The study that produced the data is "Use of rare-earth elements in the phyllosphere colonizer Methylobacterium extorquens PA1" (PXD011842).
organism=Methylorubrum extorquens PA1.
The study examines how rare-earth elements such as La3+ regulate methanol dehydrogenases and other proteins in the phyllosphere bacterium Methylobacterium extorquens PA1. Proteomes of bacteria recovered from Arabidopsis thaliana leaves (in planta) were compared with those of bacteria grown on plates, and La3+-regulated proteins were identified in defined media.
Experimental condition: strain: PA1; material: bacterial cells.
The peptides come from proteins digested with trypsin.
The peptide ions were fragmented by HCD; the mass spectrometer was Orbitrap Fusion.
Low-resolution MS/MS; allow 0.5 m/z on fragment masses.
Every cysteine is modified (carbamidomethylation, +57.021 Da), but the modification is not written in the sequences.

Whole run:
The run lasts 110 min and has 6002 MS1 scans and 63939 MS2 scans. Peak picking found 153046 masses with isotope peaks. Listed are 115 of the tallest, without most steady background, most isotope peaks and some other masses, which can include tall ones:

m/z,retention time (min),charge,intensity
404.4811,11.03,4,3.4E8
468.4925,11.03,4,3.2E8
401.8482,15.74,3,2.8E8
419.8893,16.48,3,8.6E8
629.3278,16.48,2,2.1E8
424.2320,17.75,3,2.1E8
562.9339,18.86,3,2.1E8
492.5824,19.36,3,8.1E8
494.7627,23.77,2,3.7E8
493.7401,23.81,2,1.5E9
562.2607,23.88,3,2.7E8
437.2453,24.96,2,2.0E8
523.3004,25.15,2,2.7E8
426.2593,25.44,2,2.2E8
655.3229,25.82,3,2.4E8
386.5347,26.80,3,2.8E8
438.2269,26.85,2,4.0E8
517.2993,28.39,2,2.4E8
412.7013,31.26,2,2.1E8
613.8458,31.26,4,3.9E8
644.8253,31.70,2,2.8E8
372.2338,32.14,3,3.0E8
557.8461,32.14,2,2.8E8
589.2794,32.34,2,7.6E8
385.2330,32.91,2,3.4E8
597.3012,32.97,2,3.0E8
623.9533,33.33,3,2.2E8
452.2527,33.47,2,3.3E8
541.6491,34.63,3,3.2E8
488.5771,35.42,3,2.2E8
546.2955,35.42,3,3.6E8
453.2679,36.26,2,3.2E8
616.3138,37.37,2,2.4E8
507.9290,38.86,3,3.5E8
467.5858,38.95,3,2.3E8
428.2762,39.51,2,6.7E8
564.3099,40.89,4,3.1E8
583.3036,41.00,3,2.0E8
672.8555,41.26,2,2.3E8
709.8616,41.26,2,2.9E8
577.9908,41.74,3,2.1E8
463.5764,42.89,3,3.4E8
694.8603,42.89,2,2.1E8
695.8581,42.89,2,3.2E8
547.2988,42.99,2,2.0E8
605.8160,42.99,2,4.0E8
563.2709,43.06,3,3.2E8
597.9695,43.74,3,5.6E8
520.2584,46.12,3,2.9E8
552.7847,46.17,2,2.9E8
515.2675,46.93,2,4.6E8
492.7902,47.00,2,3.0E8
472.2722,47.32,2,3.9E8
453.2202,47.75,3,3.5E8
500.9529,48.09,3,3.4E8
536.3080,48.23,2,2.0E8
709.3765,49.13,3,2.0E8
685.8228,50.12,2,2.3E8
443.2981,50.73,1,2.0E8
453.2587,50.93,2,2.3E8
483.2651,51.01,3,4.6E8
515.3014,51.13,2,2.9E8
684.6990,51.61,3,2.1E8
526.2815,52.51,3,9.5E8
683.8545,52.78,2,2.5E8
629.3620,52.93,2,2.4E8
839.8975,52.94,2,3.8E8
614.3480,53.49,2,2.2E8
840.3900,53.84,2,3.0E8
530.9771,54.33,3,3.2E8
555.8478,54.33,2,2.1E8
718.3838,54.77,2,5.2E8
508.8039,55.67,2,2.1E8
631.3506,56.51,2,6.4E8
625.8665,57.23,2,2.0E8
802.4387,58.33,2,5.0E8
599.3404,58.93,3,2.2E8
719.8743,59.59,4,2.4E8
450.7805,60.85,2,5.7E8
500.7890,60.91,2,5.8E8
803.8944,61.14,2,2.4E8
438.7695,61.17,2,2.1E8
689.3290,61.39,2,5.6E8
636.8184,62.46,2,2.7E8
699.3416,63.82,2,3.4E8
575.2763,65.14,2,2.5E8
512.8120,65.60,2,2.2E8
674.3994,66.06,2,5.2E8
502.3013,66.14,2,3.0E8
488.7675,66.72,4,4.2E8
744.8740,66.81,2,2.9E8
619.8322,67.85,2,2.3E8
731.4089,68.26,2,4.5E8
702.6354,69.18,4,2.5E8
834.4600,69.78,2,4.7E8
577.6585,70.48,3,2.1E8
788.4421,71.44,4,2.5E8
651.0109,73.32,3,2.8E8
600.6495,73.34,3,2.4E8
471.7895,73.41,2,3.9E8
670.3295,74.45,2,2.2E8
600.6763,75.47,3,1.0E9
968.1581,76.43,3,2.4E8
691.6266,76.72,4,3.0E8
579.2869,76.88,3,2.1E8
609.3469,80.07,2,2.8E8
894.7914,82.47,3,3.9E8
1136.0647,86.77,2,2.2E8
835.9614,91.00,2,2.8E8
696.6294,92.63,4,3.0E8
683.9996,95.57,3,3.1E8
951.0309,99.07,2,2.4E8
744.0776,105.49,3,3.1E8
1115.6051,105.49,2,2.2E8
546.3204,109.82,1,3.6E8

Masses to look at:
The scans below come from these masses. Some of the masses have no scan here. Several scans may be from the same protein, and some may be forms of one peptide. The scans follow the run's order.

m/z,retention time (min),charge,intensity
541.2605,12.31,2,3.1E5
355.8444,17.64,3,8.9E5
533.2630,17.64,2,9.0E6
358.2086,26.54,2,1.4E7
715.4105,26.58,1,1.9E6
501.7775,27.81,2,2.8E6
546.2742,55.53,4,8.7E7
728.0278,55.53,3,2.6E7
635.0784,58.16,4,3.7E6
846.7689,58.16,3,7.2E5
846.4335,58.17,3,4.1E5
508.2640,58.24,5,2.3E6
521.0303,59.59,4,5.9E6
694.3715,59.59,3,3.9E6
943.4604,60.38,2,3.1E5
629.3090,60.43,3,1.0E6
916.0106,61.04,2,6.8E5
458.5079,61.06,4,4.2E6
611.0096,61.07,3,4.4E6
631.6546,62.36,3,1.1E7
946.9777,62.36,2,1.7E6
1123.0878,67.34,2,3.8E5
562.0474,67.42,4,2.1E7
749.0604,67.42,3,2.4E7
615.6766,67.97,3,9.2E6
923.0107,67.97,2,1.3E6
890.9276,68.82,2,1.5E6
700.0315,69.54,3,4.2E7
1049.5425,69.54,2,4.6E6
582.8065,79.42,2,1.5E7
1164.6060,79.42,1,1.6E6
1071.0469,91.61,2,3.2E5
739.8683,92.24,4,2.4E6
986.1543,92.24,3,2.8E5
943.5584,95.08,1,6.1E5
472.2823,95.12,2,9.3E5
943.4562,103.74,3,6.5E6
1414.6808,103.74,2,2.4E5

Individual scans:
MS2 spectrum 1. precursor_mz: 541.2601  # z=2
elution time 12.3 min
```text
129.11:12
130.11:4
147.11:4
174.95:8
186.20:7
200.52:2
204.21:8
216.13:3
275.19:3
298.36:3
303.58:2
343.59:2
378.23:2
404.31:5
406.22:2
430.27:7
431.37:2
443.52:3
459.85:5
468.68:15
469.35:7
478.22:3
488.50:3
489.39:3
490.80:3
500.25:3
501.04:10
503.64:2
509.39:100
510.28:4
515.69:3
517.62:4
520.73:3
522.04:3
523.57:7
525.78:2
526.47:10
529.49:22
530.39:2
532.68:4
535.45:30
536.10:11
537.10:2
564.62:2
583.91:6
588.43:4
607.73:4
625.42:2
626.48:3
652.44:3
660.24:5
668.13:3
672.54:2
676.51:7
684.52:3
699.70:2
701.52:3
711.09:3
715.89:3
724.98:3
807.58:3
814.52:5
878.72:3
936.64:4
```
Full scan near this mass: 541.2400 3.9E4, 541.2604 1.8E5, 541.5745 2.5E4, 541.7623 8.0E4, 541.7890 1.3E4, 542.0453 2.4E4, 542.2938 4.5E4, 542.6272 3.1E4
Sequence: RGTDVM[Oxidation]MAGK, fair; else RGTDVMM[Oxidation]AGK, speculative
Protein: Adenosylhomocysteinase (ahcY, A9VYP7, Methylorubrum extorquens)
Marked peaks under the best match: 147.11 [y_1] | 204.21 [y_2] | 275.19 [y_3] | 406.22 [y_4] | 652.44 [y_6] | 430.27 [b_4] | 529.49 [b_5] | 676.51 [b_6] | 468.68 [b_9^2] | 536.10 [y_5-17] | 298.36 [b_3-17] | 129.11 [a_1 or y_1-18] | 431.37 [b_4+i] | 530.39 [b_5+i] | 537.10 [y_5-17+i]

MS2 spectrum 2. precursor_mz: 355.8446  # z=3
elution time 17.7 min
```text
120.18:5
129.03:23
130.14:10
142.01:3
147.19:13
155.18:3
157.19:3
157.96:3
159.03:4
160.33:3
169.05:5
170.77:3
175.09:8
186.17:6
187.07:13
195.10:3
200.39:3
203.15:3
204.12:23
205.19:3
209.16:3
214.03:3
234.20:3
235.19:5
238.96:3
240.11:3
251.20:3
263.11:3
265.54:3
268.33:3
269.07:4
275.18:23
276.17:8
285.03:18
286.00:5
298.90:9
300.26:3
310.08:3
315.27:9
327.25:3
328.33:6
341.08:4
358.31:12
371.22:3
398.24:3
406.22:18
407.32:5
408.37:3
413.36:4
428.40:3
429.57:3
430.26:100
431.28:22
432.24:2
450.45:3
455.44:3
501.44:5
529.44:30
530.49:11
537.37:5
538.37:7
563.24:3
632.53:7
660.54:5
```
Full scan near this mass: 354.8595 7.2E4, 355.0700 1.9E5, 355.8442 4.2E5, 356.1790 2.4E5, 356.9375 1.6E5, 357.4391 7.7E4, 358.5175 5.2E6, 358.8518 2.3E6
Sequence: RGTDVMMAGK, firm
Protein: Adenosylhomocysteinase (ahcY, A9VYP7, Methylorubrum extorquens)
Marked peaks: 147.19 [y_1] | 204.12 [y_2] | 275.18 [y_3] | 406.22 [y_4] | 537.37 [y_5] | 315.27 [b_3] | 430.26 [b_4] | 529.44 [b_5] | 187.07 [y_2-17] | 129.03 [a_1 or y_1-18] | 407.32 [y_4+i] | 431.28 [b_4+i] | 530.49 [b_5+i]

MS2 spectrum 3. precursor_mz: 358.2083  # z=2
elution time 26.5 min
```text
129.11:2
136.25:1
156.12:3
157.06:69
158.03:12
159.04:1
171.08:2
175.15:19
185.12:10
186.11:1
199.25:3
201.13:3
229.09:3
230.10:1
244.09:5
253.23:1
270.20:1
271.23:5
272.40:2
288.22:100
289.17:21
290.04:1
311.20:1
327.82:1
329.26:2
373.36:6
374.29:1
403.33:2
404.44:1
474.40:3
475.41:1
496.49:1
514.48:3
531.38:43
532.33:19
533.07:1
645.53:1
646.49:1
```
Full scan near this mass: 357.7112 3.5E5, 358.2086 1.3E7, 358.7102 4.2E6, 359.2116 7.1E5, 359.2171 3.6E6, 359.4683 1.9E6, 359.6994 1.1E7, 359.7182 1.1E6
Sequence: ALGADIR, firm
Protein: Adenosylhomocysteinase (ahcY, A9VYP7, Methylorubrum extorquens)
Marked peaks: 175.15 [y_1] | 288.22 [y_2] | 403.33 [y_3] | 474.40 [y_4] | 531.38 [y_5] | 185.12 [b_2] | 271.23 [y_2-17] | 157.06 [a_2 or y_1-18] | 532.33 [y_5+i]

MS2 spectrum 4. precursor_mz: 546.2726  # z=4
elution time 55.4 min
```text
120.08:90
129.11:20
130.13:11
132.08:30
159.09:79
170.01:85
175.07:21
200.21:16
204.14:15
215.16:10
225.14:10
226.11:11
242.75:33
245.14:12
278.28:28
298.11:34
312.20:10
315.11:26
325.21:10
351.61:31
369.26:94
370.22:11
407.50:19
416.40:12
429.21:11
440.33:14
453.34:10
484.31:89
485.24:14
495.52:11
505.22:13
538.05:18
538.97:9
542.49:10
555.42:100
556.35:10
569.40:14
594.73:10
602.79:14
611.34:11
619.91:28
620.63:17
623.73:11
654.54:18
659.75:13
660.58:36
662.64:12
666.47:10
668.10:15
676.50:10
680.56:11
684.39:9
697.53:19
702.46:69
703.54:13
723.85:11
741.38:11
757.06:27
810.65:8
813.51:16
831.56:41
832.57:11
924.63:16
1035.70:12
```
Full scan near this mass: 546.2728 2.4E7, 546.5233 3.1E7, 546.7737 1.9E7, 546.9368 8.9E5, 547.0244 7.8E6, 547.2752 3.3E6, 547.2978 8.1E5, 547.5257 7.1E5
Sequence: WQNIKPQVDEIEFADGHR, firm
Protein: Adenosylhomocysteinase (ahcY, A9VYP7, Methylorubrum extorquens)
Marked peaks: 175.07 [y_1] | 312.20 [y_2] | 369.26 [y_3] | 484.31 [y_4] | 242.75 [y_4^2] | 278.28 [y_5^2] | 702.46 [y_6] | 831.56 [y_7] | 416.40 [y_7^2] | 594.73 [y_10^2] | 757.06 [y_13^2] | 505.22 [y_13^3] | 623.73 [y_16^3] | 315.11 [b_2] | 429.21 [b_3] | 542.49 [b_4] | 619.91 [b_10^2] | 676.50 [b_11^2] | 684.39 [y_6-18] | 813.51 [y_7-18] | 298.11 [b_2-17] | 555.42 [y_5 or b_9^2] | 120.08 [imm. F] | 159.09 [imm. W] | 370.22 [y_3+i] | 485.24 [y_4+i] | 703.54 [y_6+i] | 832.57 [y_7+i]

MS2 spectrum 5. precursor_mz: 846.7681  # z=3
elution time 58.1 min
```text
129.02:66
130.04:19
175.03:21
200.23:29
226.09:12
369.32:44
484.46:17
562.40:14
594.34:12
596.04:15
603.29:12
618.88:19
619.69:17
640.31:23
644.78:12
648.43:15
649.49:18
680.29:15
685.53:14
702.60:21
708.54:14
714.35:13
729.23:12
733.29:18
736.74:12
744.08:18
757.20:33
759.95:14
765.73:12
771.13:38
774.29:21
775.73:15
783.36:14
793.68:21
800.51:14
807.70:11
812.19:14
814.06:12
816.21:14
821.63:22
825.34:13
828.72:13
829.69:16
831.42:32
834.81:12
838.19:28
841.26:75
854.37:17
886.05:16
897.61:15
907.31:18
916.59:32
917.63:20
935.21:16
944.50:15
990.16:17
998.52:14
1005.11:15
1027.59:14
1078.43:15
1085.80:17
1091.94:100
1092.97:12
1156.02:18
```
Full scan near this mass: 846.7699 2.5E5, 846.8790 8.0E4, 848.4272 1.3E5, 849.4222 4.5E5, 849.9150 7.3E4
Sequence: NLKWQNIKPQVDEIEFADGHR picked at isotope +1, tentative; else NLKWQNIKPQ[Deamidated]VDEIEFADGHR, speculative
Protein: Adenosylhomocysteinase (ahcY, A9VYP7, Methylorubrum extorquens), if the peptide is right
Marked peaks under the best match: 175.03 [y_1] | 369.32 [y_3] | 484.46 [y_4] | 702.60 [y_6] | 831.42 [y_7] | 944.50 [y_8] | 644.78 [y_11^2] | 708.54 [y_12^2] | 757.20 [y_13^2] | 998.52 [y_17^2] | 1091.94 [y_18^2] | 1156.02 [y_19^2] | 771.13 [y_19^3] | 897.61 [b_7] | 733.29 [b_12^2] | 854.37 [b_14^2] | 1027.59 [b_17^2] | 200.23 [a_2]

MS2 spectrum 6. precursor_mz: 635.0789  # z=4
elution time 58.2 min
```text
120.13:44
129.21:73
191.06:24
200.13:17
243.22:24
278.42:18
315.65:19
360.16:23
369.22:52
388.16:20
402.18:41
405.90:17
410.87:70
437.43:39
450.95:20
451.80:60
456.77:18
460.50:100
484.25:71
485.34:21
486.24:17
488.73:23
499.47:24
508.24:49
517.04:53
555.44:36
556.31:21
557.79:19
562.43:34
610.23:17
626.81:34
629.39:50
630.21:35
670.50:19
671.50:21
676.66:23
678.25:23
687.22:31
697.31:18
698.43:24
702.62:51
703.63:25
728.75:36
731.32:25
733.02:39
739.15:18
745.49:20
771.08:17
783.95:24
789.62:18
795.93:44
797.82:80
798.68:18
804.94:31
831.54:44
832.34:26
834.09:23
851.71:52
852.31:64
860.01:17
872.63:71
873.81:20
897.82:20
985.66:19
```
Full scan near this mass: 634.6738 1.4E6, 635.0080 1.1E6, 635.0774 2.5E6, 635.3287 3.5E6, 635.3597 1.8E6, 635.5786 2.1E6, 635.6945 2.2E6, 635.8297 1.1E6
Relative to scan 4, this peptide measures about 355.23 Da heavier. Recurring here: scan 4's y_3, y_4, y_5^2, y_6 and y_7. Shifted by that mass, divided by the ion's charge: scan 4's b_2 to 670.50 (b_5 here), b_4 to 897.82 (b_7 here), b_10^2 to 797.82 (b_13^2 here).
Sequence: NLKWQNIKPQVDEIEFADGHR, firm
Protein: Adenosylhomocysteinase (ahcY, A9VYP7, Methylorubrum extorquens)
Marked peaks: 369.22 [y_3] | 484.25 [y_4] | 555.44 [y_5] | 278.42 [y_5^2] | 702.62 [y_6] | 831.54 [y_7] | 771.08 [y_19^3] | 670.50 [b_5] | 897.82 [b_7] | 450.95 [b_11^3] | 733.02 [b_12^2] | 797.82 [b_13^2] | 200.13 [a_2] | 120.13 [imm. F] | 485.34 [y_4+i] | 703.63 [y_6+i]

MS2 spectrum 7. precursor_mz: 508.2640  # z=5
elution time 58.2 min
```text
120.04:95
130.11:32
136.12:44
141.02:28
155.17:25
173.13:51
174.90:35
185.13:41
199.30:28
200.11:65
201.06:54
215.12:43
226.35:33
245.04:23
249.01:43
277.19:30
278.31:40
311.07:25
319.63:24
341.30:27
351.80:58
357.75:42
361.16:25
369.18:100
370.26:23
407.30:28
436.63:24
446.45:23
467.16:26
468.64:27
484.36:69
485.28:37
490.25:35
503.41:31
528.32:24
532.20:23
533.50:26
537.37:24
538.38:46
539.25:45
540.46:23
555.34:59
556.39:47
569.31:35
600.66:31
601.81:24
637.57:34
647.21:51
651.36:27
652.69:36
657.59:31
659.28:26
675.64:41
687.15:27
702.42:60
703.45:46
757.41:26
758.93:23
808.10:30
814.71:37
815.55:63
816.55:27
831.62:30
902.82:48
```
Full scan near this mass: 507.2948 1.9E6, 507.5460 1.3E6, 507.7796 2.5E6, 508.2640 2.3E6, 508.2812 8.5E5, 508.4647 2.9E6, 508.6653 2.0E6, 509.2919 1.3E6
Same neutral mass as scan 6, at another charge and at about the same time. Recurring here: scan 6's y_3, y_4, y_5, y_6 and y_7.
Sequence: NLKWQNIKPQVDEIEFADGHR, firm
Protein: Adenosylhomocysteinase (ahcY, A9VYP7, Methylorubrum extorquens)
Marked peaks: 369.18 [y_3] | 484.36 [y_4] | 555.34 [y_5] | 702.42 [y_6] | 831.62 [y_7] | 675.64 [b_11^2] | 532.20 [b_13^3] | 200.11 [a_2] | 537.37 [y_9^2 or y_5-18] | 120.04 [imm. F] | 370.26 [y_3+i]

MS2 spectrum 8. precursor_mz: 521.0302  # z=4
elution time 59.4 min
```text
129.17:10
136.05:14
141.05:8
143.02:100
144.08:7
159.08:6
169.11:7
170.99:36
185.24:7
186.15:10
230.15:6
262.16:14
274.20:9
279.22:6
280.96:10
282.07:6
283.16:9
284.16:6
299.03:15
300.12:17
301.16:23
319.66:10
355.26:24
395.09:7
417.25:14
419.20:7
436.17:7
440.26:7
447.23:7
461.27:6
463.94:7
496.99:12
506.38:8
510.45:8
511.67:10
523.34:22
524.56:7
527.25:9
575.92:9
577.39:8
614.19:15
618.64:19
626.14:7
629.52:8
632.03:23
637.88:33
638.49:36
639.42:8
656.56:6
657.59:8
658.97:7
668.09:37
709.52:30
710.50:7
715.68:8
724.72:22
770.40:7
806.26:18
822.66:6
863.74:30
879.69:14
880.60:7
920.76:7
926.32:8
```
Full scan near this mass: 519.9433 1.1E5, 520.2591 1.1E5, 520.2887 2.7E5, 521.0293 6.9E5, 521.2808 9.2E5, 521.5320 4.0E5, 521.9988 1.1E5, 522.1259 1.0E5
Sequence: AVANDYIVKDIGLADYGRK, firm
Protein: Adenosylhomocysteinase (ahcY, A9VYP7, Methylorubrum extorquens)
Marked peaks: 523.34 [y_4] | 262.16 [y_4^2] | 638.49 [y_5] | 709.52 [y_6] | 355.26 [y_6^2] | 822.66 [y_7] | 879.69 [y_8] | 496.99 [y_9^2] | 618.64 [y_11^2] | 668.09 [y_12^2] | 724.72 [y_13^2] | 806.26 [y_14^2] | 863.74 [y_15^2] | 920.76 [y_16^2] | 614.19 [y_16^3] | 637.88 [y_17^3] | 170.99 [b_2] | 129.17 [y_1-18] | 506.38 [y_4-17] | 143.02 [a_2] | 136.05 [imm. Y] | 639.42 [y_5+i] | 710.50 [y_6+i] | 880.60 [y_8+i]

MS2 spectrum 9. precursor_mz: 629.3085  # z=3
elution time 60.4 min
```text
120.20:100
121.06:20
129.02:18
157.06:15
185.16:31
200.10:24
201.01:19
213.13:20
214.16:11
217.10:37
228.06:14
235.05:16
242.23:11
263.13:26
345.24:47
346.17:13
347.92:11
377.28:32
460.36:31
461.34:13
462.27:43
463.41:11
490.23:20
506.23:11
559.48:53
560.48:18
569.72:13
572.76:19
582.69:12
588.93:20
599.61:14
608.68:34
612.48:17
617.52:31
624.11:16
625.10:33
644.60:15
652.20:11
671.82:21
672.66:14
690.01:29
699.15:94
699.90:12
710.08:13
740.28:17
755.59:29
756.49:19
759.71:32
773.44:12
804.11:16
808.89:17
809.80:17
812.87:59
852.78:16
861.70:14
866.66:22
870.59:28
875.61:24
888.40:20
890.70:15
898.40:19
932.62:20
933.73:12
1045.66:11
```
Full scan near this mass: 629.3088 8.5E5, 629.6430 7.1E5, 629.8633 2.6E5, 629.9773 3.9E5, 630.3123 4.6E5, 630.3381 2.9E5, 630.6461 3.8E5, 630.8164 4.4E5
Sequence: FDNLYGCKESLVDGIR, firm
Protein: Adenosylhomocysteinase (ahcY, A9VYP7, Methylorubrum extorquens)
Marked peaks: 345.24 [y_3] | 460.36 [y_4] | 559.48 [y_5] | 759.71 [y_7] | 888.40 [y_8] | 588.93 [y_10^2] | 617.52 [y_11^2] | 699.15 [y_12^2] | 755.59 [y_13^2] | 812.87 [y_14^2] | 263.13 [b_2] | 377.28 [b_3] | 490.23 [b_4] | 120.20 [imm. F] | 461.34 [y_4+i] | 560.48 [y_5+i]

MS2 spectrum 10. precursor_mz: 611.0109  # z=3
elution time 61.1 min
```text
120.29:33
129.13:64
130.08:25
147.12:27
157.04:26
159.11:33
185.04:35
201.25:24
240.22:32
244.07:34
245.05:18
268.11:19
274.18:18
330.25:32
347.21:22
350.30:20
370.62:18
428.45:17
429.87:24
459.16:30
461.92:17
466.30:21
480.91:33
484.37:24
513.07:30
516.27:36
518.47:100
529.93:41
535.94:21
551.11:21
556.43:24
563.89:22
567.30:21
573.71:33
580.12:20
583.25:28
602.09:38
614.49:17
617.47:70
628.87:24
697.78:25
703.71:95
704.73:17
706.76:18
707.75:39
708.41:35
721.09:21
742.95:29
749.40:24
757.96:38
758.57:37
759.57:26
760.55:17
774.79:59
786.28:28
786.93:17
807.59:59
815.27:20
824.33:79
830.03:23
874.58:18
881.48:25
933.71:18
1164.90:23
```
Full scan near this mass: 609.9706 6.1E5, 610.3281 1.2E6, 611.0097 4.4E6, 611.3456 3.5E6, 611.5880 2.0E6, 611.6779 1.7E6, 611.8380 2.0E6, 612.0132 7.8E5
Sequence: LAEKPKGWFAGLADSIK, firm
Protein: Adenosylhomocysteinase (ahcY, A9VYP7, Methylorubrum extorquens)
Marked peaks: 147.12 [y_1] | 703.71 [y_7] | 774.79 [y_8] | 1164.90 [y_11] | 583.25 [y_11^2] | 824.33 [y_15^2] | 573.71 [y_16^3] | 706.76 [b_7-18] | 120.29 [imm. F] | 159.11 [imm. W] | 704.73 [y_7+i]

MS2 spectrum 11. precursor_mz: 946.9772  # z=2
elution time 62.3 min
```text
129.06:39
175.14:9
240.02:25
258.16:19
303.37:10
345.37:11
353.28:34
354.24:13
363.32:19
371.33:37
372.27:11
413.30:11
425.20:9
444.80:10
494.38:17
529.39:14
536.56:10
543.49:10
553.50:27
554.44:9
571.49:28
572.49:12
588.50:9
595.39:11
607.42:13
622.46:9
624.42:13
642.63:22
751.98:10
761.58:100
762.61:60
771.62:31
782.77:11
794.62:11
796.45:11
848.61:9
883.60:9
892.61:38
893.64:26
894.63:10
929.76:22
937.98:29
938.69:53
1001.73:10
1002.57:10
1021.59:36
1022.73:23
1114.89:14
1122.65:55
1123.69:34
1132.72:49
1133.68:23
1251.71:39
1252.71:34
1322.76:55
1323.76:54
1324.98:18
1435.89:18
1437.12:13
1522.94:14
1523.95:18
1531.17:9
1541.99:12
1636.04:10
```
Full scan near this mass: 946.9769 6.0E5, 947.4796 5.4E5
Sequence: KEISIAETEMPGLMSTR, firm
Protein: Adenosylhomocysteinase (ahcY, A9VYP7, Methylorubrum extorquens)
Marked peaks: 175.14 [y_1] | 363.32 [y_3] | 494.38 [y_4] | 607.42 [y_5] | 761.58 [y_7] | 892.61 [y_8] | 1021.59 [y_9] | 1122.65 [y_10] | 1251.71 [y_11] | 1322.76 [y_12] | 1435.89 [y_13] | 1522.94 [y_14] | 1636.04 [y_15] | 258.16 [b_2] | 371.33 [b_3] | 571.49 [b_5] | 642.63 [b_6] | 771.62 [b_7] | 1001.73 [b_9] | 1132.72 [b_10] | 345.37 [y_3-18] | 353.28 [b_3-18] | 553.50 [b_5-18] | 624.42 [b_6-18] | 543.49 [a_5] | 937.98 [p-18^2] | 372.27 [b_3+i] | 572.49 [b_5+i] | 762.61 [y_7+i] | 893.64 [y_8+i] | 1022.73 [y_9+i] | 1123.69 [y_10+i] | 1133.68 [b_10+i] | 1252.71 [y_11+i] | 1323.76 [y_12+i]

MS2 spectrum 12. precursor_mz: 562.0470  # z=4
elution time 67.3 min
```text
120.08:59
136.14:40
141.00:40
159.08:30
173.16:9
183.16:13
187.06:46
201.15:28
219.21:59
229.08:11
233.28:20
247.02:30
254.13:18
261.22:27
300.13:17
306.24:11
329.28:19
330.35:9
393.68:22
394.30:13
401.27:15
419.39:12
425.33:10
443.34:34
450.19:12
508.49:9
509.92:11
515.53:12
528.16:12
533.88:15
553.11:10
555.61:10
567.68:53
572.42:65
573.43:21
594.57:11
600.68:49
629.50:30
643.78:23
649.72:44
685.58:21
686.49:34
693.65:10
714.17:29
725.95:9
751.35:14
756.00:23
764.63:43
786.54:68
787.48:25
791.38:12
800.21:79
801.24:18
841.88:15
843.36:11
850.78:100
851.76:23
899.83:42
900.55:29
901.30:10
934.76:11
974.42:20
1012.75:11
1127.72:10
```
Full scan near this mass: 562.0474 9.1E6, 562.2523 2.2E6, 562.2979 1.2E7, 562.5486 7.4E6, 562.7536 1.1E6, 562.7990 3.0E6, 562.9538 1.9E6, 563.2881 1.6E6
Sequence: ADIFVTATGNKDIITIEHMR, firm
Protein: Adenosylhomocysteinase (ahcY, A9VYP7, Methylorubrum extorquens)
Marked peaks: 306.24 [y_2] | 443.34 [y_3] | 572.42 [y_4] | 786.54 [y_6] | 1012.75 [y_8] | 1127.72 [y_9] | 714.17 [y_12^2] | 764.63 [y_13^2] | 800.21 [y_14^2] | 850.78 [y_15^2] | 567.68 [y_15^3] | 600.68 [y_16^3] | 649.72 [y_17^3] | 187.06 [b_2] | 300.13 [b_3] | 425.33 [y_3-18] | 629.50 [b_6-18] | 419.39 [a_4 or y_10^3] | 685.58 [y_11^2 or y_5] | 899.83 [y_16^2 or y_7] | 120.08 [imm. F] | 573.43 [y_4+i] | 787.48 [y_6+i]

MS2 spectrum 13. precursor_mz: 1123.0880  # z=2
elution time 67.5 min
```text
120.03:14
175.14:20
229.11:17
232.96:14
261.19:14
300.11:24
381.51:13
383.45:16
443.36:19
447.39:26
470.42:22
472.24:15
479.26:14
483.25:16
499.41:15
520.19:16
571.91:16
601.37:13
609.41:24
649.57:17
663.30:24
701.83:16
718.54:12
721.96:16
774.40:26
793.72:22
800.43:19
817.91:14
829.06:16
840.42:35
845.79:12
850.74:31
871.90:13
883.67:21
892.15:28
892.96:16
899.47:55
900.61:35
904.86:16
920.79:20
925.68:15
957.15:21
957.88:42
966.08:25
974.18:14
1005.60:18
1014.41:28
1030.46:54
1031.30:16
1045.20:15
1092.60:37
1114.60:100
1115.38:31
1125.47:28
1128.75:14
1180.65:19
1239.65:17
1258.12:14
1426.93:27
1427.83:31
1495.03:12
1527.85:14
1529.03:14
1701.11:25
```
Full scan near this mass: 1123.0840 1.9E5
The same neutral mass as scan 12, in a different charge state and at about the same time. The peaks in common include scan 12's b_3, y_3 and y_15^2.
Sequence: ADIFVTATGNKDIITIEHMR, firm
Protein: Adenosylhomocysteinase (ahcY, A9VYP7, Methylorubrum extorquens)
Marked peaks: 175.14 [y_1] | 443.36 [y_3] | 899.47 [y_7] | 1426.93 [y_12] | 1527.85 [y_13] | 850.74 [y_15^2] | 1030.46 [y_18^2] | 300.11 [b_3] | 447.39 [b_4] | 718.54 [b_7] | 120.03 [imm. F] | 900.61 [y_7+i] | 1529.03 [y_13+i]

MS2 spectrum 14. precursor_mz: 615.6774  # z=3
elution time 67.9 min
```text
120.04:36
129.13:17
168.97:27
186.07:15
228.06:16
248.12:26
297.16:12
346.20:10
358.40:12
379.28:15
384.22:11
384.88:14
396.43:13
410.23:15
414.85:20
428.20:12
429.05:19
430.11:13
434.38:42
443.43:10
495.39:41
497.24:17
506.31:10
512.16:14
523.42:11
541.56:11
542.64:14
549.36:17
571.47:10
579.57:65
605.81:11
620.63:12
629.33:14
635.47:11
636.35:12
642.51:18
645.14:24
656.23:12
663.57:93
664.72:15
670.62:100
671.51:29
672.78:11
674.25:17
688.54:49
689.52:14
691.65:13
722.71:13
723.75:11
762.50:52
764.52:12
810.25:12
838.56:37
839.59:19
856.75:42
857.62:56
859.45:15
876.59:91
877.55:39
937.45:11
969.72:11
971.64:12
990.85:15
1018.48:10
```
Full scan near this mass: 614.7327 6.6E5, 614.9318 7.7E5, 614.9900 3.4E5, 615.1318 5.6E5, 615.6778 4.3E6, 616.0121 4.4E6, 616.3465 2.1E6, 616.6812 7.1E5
Sequence: EGKLLFPAINVNDSVTK, firm
Protein: Adenosylhomocysteinase (ahcY, A9VYP7, Methylorubrum extorquens)
Marked peaks: 434.38 [y_4] | 549.36 [y_5] | 663.57 [y_6] | 762.50 [y_7] | 876.59 [y_8] | 495.39 [y_9^2] | 579.57 [y_11^2] | 541.56 [b_5] | 688.54 [b_6] | 856.75 [b_8] | 429.05 [b_8^2] | 969.72 [b_9] | 542.64 [b_10^2] | 971.64 [y_9-18] | 523.42 [b_5-18] | 838.56 [b_8-18] | 120.04 [imm. F] | 664.72 [y_6+i] | 689.52 [b_6+i] | 839.59 [b_8-18+i] | 877.55 [y_8+i]

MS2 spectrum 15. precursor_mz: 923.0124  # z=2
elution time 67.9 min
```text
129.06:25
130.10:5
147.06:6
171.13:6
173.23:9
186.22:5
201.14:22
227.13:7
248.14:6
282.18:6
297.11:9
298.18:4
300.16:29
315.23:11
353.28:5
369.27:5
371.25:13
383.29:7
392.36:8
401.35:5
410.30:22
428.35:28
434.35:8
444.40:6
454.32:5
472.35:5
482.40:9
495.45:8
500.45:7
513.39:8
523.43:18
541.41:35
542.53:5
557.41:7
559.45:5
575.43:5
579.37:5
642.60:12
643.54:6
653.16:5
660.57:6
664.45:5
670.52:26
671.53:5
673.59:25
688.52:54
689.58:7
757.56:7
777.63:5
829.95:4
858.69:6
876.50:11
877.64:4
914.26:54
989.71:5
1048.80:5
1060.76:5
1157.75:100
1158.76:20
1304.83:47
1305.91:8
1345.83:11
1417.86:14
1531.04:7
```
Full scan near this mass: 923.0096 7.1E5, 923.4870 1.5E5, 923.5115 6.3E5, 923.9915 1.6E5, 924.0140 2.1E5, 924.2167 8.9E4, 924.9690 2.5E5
The same neutral mass as scan 14, in a different charge state and at about the same time. Shared peaks include that scan's b_5, b_6, y_4, y_8, y_9^2 and y_11^2.
Sequence: EGKLLFPAINVNDSVTK, firm
Protein: Adenosylhomocysteinase (ahcY, A9VYP7, Methylorubrum extorquens)
Marked peaks: 147.06 [y_1] | 248.14 [y_2] | 434.35 [y_4] | 876.50 [y_8] | 989.71 [y_9] | 495.45 [y_9^2] | 1060.76 [y_10] | 1157.75 [y_11] | 579.37 [y_11^2] | 1304.83 [y_12] | 653.16 [y_12^2] | 1417.86 [y_13] | 1531.04 [y_14] | 315.23 [b_3] | 428.35 [b_4] | 541.41 [b_5] | 688.52 [b_6] | 129.06 [y_1-18] | 297.11 [b_3-18] | 410.30 [b_4-18] | 523.43 [b_5-18] | 670.52 [b_6-18] | 513.39 [a_5] | 660.57 [a_6] | 757.56 [a_7] | 914.26 [p-18^2] | 542.53 [b_5+i] | 689.58 [b_6+i] | 877.64 [y_8+i] | 1158.76 [y_11+i] | 1305.91 [y_12+i]

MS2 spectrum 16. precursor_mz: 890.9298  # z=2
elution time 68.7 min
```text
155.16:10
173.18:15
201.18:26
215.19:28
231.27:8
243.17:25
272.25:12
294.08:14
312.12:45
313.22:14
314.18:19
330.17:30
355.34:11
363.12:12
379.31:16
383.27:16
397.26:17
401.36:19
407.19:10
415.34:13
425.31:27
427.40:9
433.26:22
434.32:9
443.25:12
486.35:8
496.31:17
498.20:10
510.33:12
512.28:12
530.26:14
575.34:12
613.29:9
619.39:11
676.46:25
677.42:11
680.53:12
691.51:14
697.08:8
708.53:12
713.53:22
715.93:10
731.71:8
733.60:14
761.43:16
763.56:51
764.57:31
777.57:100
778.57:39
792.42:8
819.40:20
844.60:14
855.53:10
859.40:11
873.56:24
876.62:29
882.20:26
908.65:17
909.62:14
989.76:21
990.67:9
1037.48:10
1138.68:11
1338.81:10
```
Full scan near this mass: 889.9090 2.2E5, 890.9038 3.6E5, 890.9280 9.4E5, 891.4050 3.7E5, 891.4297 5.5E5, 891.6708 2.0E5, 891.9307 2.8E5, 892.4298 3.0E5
Sequence: EISIAETEMPGLM[Oxidation]STR, good; else EISIAETEM[Oxidation]PGLMSTR, speculative
Protein: Adenosylhomocysteinase (ahcY, A9VYP7, Methylorubrum extorquens)
Marked peaks under the best match: 363.12 [y_3] | 510.33 [y_4] | 680.53 [y_6] | 777.57 [y_7] | 908.65 [y_8] | 1037.48 [y_9] | 1138.68 [y_10] | 1338.81 [y_12] | 243.17 [b_2] | 330.17 [b_3] | 443.25 [b_4] | 873.56 [b_8] | 312.12 [b_3-18] | 425.31 [b_4-18] | 496.31 [b_5-18] | 855.53 [b_8-18] | 215.19 [a_2] | 415.34 [a_4] | 486.35 [a_5] | 882.20 [p-18^2] | 778.57 [y_7+i]

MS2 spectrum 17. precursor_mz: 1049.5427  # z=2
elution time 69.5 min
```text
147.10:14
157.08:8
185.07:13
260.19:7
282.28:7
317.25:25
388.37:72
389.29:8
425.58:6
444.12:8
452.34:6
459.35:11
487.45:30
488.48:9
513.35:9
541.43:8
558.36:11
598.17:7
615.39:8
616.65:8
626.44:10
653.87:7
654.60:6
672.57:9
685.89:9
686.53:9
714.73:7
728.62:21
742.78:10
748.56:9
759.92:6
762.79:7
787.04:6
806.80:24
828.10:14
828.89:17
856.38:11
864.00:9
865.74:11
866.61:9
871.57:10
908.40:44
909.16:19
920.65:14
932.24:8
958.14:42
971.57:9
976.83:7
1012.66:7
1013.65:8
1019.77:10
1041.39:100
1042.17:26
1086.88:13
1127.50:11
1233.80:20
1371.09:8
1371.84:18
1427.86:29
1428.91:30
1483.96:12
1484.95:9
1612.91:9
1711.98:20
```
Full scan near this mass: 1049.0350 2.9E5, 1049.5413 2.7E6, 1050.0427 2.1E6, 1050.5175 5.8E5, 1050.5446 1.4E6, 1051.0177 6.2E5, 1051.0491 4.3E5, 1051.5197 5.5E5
Sequence: AIVCNIGHFDNEIQVAGLK, firm
Protein: Adenosylhomocysteinase (ahcY, A9VYP7, Methylorubrum extorquens)
Marked peaks: 147.10 [y_1] | 260.19 [y_2] | 317.25 [y_3] | 388.37 [y_4] | 487.45 [y_5] | 615.39 [y_6] | 971.57 [y_9] | 1086.88 [y_10] | 1233.80 [y_11] | 1427.86 [y_13] | 714.73 [y_13^2] | 828.10 [y_15^2] | 908.40 [y_16^2] | 185.07 [b_2] | 444.12 [b_4] | 558.36 [b_5] | 865.74 [b_8] | 1012.66 [b_9] | 1127.50 [b_10] | 1483.96 [b_13] | 806.80 [b_14^2] | 976.83 [b_18^2] | 541.43 [b_5-17] | 654.60 [b_6-17] | 157.08 [a_2] | 685.89 [y_12^2 or b_12^2] | 728.62 [y_7 or b_7] | 389.29 [y_4+i] | 488.48 [y_5+i] | 1428.91 [y_13+i] | 1484.95 [b_13+i]

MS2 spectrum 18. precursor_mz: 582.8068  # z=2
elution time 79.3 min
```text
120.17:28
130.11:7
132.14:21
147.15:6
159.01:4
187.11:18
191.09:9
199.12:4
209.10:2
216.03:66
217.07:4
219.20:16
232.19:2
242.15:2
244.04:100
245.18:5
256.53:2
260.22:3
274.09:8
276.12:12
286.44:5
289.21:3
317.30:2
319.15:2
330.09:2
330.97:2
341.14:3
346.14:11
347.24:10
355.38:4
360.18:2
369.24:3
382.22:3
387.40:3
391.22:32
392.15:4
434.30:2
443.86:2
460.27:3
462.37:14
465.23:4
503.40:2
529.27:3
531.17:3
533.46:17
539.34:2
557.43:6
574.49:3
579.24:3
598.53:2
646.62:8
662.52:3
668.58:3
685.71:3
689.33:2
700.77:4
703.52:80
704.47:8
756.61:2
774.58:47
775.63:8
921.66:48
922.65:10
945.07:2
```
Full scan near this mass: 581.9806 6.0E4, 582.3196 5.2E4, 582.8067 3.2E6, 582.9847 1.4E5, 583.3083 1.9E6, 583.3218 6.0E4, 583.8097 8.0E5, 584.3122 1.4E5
Against scan 10, this peptide measures about 666.41 Da lighter. Shared peaks include scan 10's y_1, y_7 and y_8.
Sequence: GWFAGLADSIK, firm
Protein: Adenosylhomocysteinase (ahcY, A9VYP7, Methylorubrum extorquens)
Marked peaks: 147.15 [y_1] | 533.46 [y_5] | 646.62 [y_6] | 703.52 [y_7] | 774.58 [y_8] | 921.66 [y_9] | 244.04 [b_2] | 391.22 [b_3] | 130.11 [y_1-17] | 756.61 [y_8-18] | 434.30 [a_4] | 462.37 [b_4 or y_4] | 120.17 [imm. F] | 392.15 [b_3+i] | 704.47 [y_7+i] | 775.63 [y_8+i] | 922.65 [y_9+i]

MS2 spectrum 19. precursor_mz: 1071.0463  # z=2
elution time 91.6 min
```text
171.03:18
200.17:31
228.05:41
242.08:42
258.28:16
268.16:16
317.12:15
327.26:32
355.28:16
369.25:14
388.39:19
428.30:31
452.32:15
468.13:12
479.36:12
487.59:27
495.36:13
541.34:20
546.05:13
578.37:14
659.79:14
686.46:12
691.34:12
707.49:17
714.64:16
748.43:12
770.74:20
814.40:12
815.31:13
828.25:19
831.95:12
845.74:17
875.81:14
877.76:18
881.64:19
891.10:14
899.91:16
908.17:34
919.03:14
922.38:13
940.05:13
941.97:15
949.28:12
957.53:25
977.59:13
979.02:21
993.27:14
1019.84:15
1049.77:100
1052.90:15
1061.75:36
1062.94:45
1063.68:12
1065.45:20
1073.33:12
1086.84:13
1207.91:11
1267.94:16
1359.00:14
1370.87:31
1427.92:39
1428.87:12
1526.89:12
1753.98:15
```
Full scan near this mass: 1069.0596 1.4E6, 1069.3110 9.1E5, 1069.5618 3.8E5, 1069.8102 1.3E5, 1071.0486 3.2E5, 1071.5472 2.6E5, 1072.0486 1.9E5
Relative to scan 17, the neutral mass is about 43.01 Da heavier. Recurring here: that scan's y_3, y_4, y_5, y_10, y_13 and y_16^2. Shifted by that mass: that scan's b_2 to 228.05, b_13 to 1526.89.
Sequence: [Carbamyl]-AIVCNIGHFDNEIQVAGLK, fair
Protein: Adenosylhomocysteinase (ahcY, A9VYP7, Methylorubrum extorquens), if the peptide is right
Marked peaks: 317.12 [y_3] | 388.39 [y_4] | 487.59 [y_5] | 1086.84 [y_10] | 1370.87 [y_12] | 1427.92 [y_13] | 908.17 [y_16^2] | 957.53 [y_17^2] | 228.05 [b_2] | 327.26 [b_3] | 707.49 [b_12^2] | 1526.89 [b_13] | 1753.98 [b_15] | 877.76 [b_15^2] | 200.17 [a_2] | 686.46 [a_6] | 714.64 [b_6 or y_13^2] | 828.25 [y_15^2 or b_14^2] | 1061.75 [p-18^2] | 1428.87 [y_13+i]

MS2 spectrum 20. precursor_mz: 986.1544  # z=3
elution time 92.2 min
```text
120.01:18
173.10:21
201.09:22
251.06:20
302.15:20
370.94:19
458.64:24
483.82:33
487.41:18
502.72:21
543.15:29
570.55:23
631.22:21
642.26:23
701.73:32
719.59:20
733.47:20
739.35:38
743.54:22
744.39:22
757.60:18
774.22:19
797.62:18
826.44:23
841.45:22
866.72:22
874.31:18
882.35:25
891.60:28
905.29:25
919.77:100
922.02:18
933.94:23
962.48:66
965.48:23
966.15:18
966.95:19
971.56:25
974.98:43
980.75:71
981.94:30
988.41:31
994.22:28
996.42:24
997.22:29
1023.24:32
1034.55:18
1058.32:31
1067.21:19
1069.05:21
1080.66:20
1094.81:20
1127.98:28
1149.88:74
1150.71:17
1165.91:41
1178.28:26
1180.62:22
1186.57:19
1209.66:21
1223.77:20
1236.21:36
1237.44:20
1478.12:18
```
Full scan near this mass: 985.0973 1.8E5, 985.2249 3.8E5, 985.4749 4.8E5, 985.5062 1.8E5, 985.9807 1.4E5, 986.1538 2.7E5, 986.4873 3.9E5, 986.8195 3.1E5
Sequence: AENGDTAFLDKPESEEEEVFFALLKK, good
Protein: Adenosylhomocysteinase (ahcY, A9VYP7, Methylorubrum extorquens)
Marked peaks: 719.59 [y_6] | 866.72 [y_7] | 965.48 [y_8] | 1094.81 [y_9] | 1223.77 [y_10] | 1149.88 [y_19^2] | 919.77 [y_24^3] | 201.09 [b_2] | 1034.55 [b_10] | 996.42 [b_18^2] | 1067.21 [y_18-18^2] | 642.26 [b_7-17] | 173.10 [a_2] | 631.22 [a_7] | 962.48 [y_16^2 or y_25^3] | 120.01 [imm. F]

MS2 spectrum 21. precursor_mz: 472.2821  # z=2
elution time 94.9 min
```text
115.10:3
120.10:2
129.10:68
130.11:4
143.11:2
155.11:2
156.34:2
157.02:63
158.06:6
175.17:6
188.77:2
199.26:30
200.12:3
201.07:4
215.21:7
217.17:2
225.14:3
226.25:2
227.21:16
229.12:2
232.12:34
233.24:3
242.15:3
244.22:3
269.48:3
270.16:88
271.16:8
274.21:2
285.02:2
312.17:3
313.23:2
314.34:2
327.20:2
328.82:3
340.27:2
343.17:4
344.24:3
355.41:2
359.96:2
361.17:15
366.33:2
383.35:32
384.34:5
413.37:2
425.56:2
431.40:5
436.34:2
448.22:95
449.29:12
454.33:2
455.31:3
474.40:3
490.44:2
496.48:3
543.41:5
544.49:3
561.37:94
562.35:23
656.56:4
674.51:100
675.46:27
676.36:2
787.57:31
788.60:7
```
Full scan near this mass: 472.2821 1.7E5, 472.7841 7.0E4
Sequence: [Carbamyl]-IILLSEGR, good
Protein: Adenosylhomocysteinase (ahcY, A9VYP7, Methylorubrum extorquens)
Marked peaks: 175.17 [y_1] | 232.12 [y_2] | 361.17 [y_3] | 448.22 [y_4] | 561.37 [y_5] | 674.51 [y_6] | 787.57 [y_7] | 157.02 [b_1] | 270.16 [b_2] | 383.35 [b_3] | 496.48 [b_4] | 215.21 [y_2-17] | 343.17 [y_3-18] | 129.10 [a_1] | 242.15 [a_2] | 384.34 [b_3+i] | 449.29 [y_4+i] | 562.35 [y_5+i] | 675.46 [y_6+i] | 788.60 [y_7+i]

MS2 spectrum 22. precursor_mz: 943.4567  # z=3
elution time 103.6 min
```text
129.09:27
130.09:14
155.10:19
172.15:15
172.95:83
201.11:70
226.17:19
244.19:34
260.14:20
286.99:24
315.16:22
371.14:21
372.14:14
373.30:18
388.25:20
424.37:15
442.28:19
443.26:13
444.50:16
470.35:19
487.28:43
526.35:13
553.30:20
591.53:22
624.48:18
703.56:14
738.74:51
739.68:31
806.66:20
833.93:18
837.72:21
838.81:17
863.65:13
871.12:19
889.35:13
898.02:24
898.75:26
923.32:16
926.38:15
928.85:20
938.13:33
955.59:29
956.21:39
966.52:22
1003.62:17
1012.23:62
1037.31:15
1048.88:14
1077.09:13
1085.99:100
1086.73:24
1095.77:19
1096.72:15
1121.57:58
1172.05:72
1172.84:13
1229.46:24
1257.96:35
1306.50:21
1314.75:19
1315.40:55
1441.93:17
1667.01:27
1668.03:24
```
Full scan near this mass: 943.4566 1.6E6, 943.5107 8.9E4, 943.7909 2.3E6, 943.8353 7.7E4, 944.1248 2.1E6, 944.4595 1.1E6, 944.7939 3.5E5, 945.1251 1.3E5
Against scan 20, the neutral mass is about 128.09 Da lighter. Shared peaks include that scan's b_2. Shifted by that mass, divided by the ion's charge: that scan's y_6 to 591.53 (y_5 here), y_8 to 837.72 (y_7 here), y_9 to 966.52 (y_8 here), y_10 to 1095.77 (y_9 here), y_19^2 to 1085.99 (y_18^2 here).
Sequence: AENGDTAFLDKPESEEEEVFFALLK, firm
Protein: Adenosylhomocysteinase (ahcY, A9VYP7, Methylorubrum extorquens)
Marked peaks: 260.14 [y_2] | 373.30 [y_3] | 444.50 [y_4] | 591.53 [y_5] | 837.72 [y_7] | 966.52 [y_8] | 1095.77 [y_9] | 1667.01 [y_14] | 833.93 [y_14^2] | 898.02 [y_15^2] | 955.59 [y_16^2] | 1012.23 [y_17^2] | 1085.99 [y_18^2] | 1172.05 [y_20^2] | 1229.46 [y_21^2] | 1257.96 [y_22^2] | 1314.75 [y_23^2] | 201.11 [b_2] | 315.16 [b_3] | 487.28 [b_5] | 244.19 [b_5^2] | 129.09 [y_1-18] | 470.35 [b_5-17] | 172.95 [a_2] | 738.74 [b_14^2 or y_6] | 1096.72 [y_9+i] | 1668.03 [y_14+i]

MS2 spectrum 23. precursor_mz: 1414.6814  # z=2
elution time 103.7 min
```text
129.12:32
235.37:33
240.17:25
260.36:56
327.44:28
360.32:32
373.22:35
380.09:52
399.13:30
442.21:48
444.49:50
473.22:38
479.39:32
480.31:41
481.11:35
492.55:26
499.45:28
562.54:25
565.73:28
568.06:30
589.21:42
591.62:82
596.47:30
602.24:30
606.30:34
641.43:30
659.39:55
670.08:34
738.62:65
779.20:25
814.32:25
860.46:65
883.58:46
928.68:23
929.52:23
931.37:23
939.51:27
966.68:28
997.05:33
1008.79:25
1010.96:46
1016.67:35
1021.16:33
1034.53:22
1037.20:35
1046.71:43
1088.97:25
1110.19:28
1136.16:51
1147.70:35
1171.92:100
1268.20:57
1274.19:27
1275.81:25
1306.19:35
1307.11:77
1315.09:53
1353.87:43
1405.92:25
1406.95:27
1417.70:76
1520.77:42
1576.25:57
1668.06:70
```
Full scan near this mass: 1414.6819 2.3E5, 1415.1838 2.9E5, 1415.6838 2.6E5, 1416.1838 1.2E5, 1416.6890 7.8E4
Same neutral mass as scan 22, in a different charge state and at about the same time. Recurring here: that scan's y_2, y_4, y_5, y_8, y_20^2 and y_23^2.
Sequence: AENGDTAFLDKPESEEEEVFFALLK, good
Protein: Adenosylhomocysteinase (ahcY, A9VYP7, Methylorubrum extorquens)
Marked peaks: 260.36 [y_2] | 444.49 [y_4] | 591.62 [y_5] | 738.62 [y_6] | 966.68 [y_8] | 1353.87 [y_11] | 1171.92 [y_20^2] | 1315.09 [y_23^2] | 659.39 [b_7] | 1034.53 [b_10] | 641.43 [b_7-18] | 1016.67 [b_10-18] | 1405.92 [p-18^2]

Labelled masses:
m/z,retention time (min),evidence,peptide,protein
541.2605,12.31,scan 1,RGTDVM[Oxidation]MAGK (site uncertain),ahcY
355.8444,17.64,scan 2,RGTDVMMAGK,ahcY
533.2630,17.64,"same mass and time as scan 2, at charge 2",RGTDVMMAGK,ahcY
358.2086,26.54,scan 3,ALGADIR,ahcY
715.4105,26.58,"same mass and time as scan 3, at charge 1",ALGADIR,ahcY
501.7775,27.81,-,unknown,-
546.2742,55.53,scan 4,WQNIKPQVDEIEFADGHR,ahcY
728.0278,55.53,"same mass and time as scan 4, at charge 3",WQNIKPQVDEIEFADGHR,ahcY
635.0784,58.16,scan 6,NLKWQNIKPQVDEIEFADGHR,ahcY
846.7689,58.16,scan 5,NLKWQNIKPQVDEIEFADGHR picked at isotope +1 (only a guess),"ahcY, if the peptide is right"
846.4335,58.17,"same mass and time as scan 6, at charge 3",NLKWQNIKPQVDEIEFADGHR,ahcY
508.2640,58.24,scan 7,NLKWQNIKPQVDEIEFADGHR,ahcY
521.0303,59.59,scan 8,AVANDYIVKDIGLADYGRK,ahcY
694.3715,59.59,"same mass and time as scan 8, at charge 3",AVANDYIVKDIGLADYGRK,ahcY
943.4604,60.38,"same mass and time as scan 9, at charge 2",FDNLYGCKESLVDGIR,ahcY
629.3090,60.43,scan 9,FDNLYGCKESLVDGIR,ahcY
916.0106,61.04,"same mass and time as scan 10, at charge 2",LAEKPKGWFAGLADSIK,ahcY
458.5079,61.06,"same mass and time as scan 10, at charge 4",LAEKPKGWFAGLADSIK,ahcY
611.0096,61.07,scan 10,LAEKPKGWFAGLADSIK,ahcY
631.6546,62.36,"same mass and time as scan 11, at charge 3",KEISIAETEMPGLMSTR,ahcY
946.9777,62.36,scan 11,KEISIAETEMPGLMSTR,ahcY
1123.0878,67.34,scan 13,ADIFVTATGNKDIITIEHMR,ahcY
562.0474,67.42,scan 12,ADIFVTATGNKDIITIEHMR,ahcY
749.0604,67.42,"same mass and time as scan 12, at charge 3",ADIFVTATGNKDIITIEHMR,ahcY
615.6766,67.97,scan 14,EGKLLFPAINVNDSVTK,ahcY
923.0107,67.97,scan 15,EGKLLFPAINVNDSVTK,ahcY
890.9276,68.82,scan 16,EISIAETEMPGLM[Oxidation]STR (site uncertain),ahcY
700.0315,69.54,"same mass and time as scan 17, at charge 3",AIVCNIGHFDNEIQVAGLK,ahcY
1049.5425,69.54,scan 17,AIVCNIGHFDNEIQVAGLK,ahcY
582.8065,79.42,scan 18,GWFAGLADSIK,ahcY
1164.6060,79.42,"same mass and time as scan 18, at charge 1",GWFAGLADSIK,ahcY
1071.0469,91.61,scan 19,[Carbamyl]-AIVCNIGHFDNEIQVAGLK (uncertain),"ahcY, if the peptide is right"
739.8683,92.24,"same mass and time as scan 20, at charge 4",AENGDTAFLDKPESEEEEVFFALLKK,ahcY
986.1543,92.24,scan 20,AENGDTAFLDKPESEEEEVFFALLKK,ahcY
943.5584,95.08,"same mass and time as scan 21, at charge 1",[Carbamyl]-IILLSEGR,ahcY
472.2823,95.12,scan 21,[Carbamyl]-IILLSEGR,ahcY
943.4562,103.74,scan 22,AENGDTAFLDKPESEEEEVFFALLK,ahcY
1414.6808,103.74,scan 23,AENGDTAFLDKPESEEEEVFFALLK,ahcY

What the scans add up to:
- Scans 1, 2, 3, 4, 6, 7, 8, 9, 10, 11, 12, 13, 14, 15, 16, 17, 18, 20, 21, 22 and 23: 16 peptides of Adenosylhomocysteinase (ahcY, A9VYP7, Methylorubrum extorquens). These scans cover residues 2-36, 69-75, 146-171, 173-189, 208-224, 227-252, 307-326 and 332-379 of its 468 residues. Scans 5 and 19 may belong here too.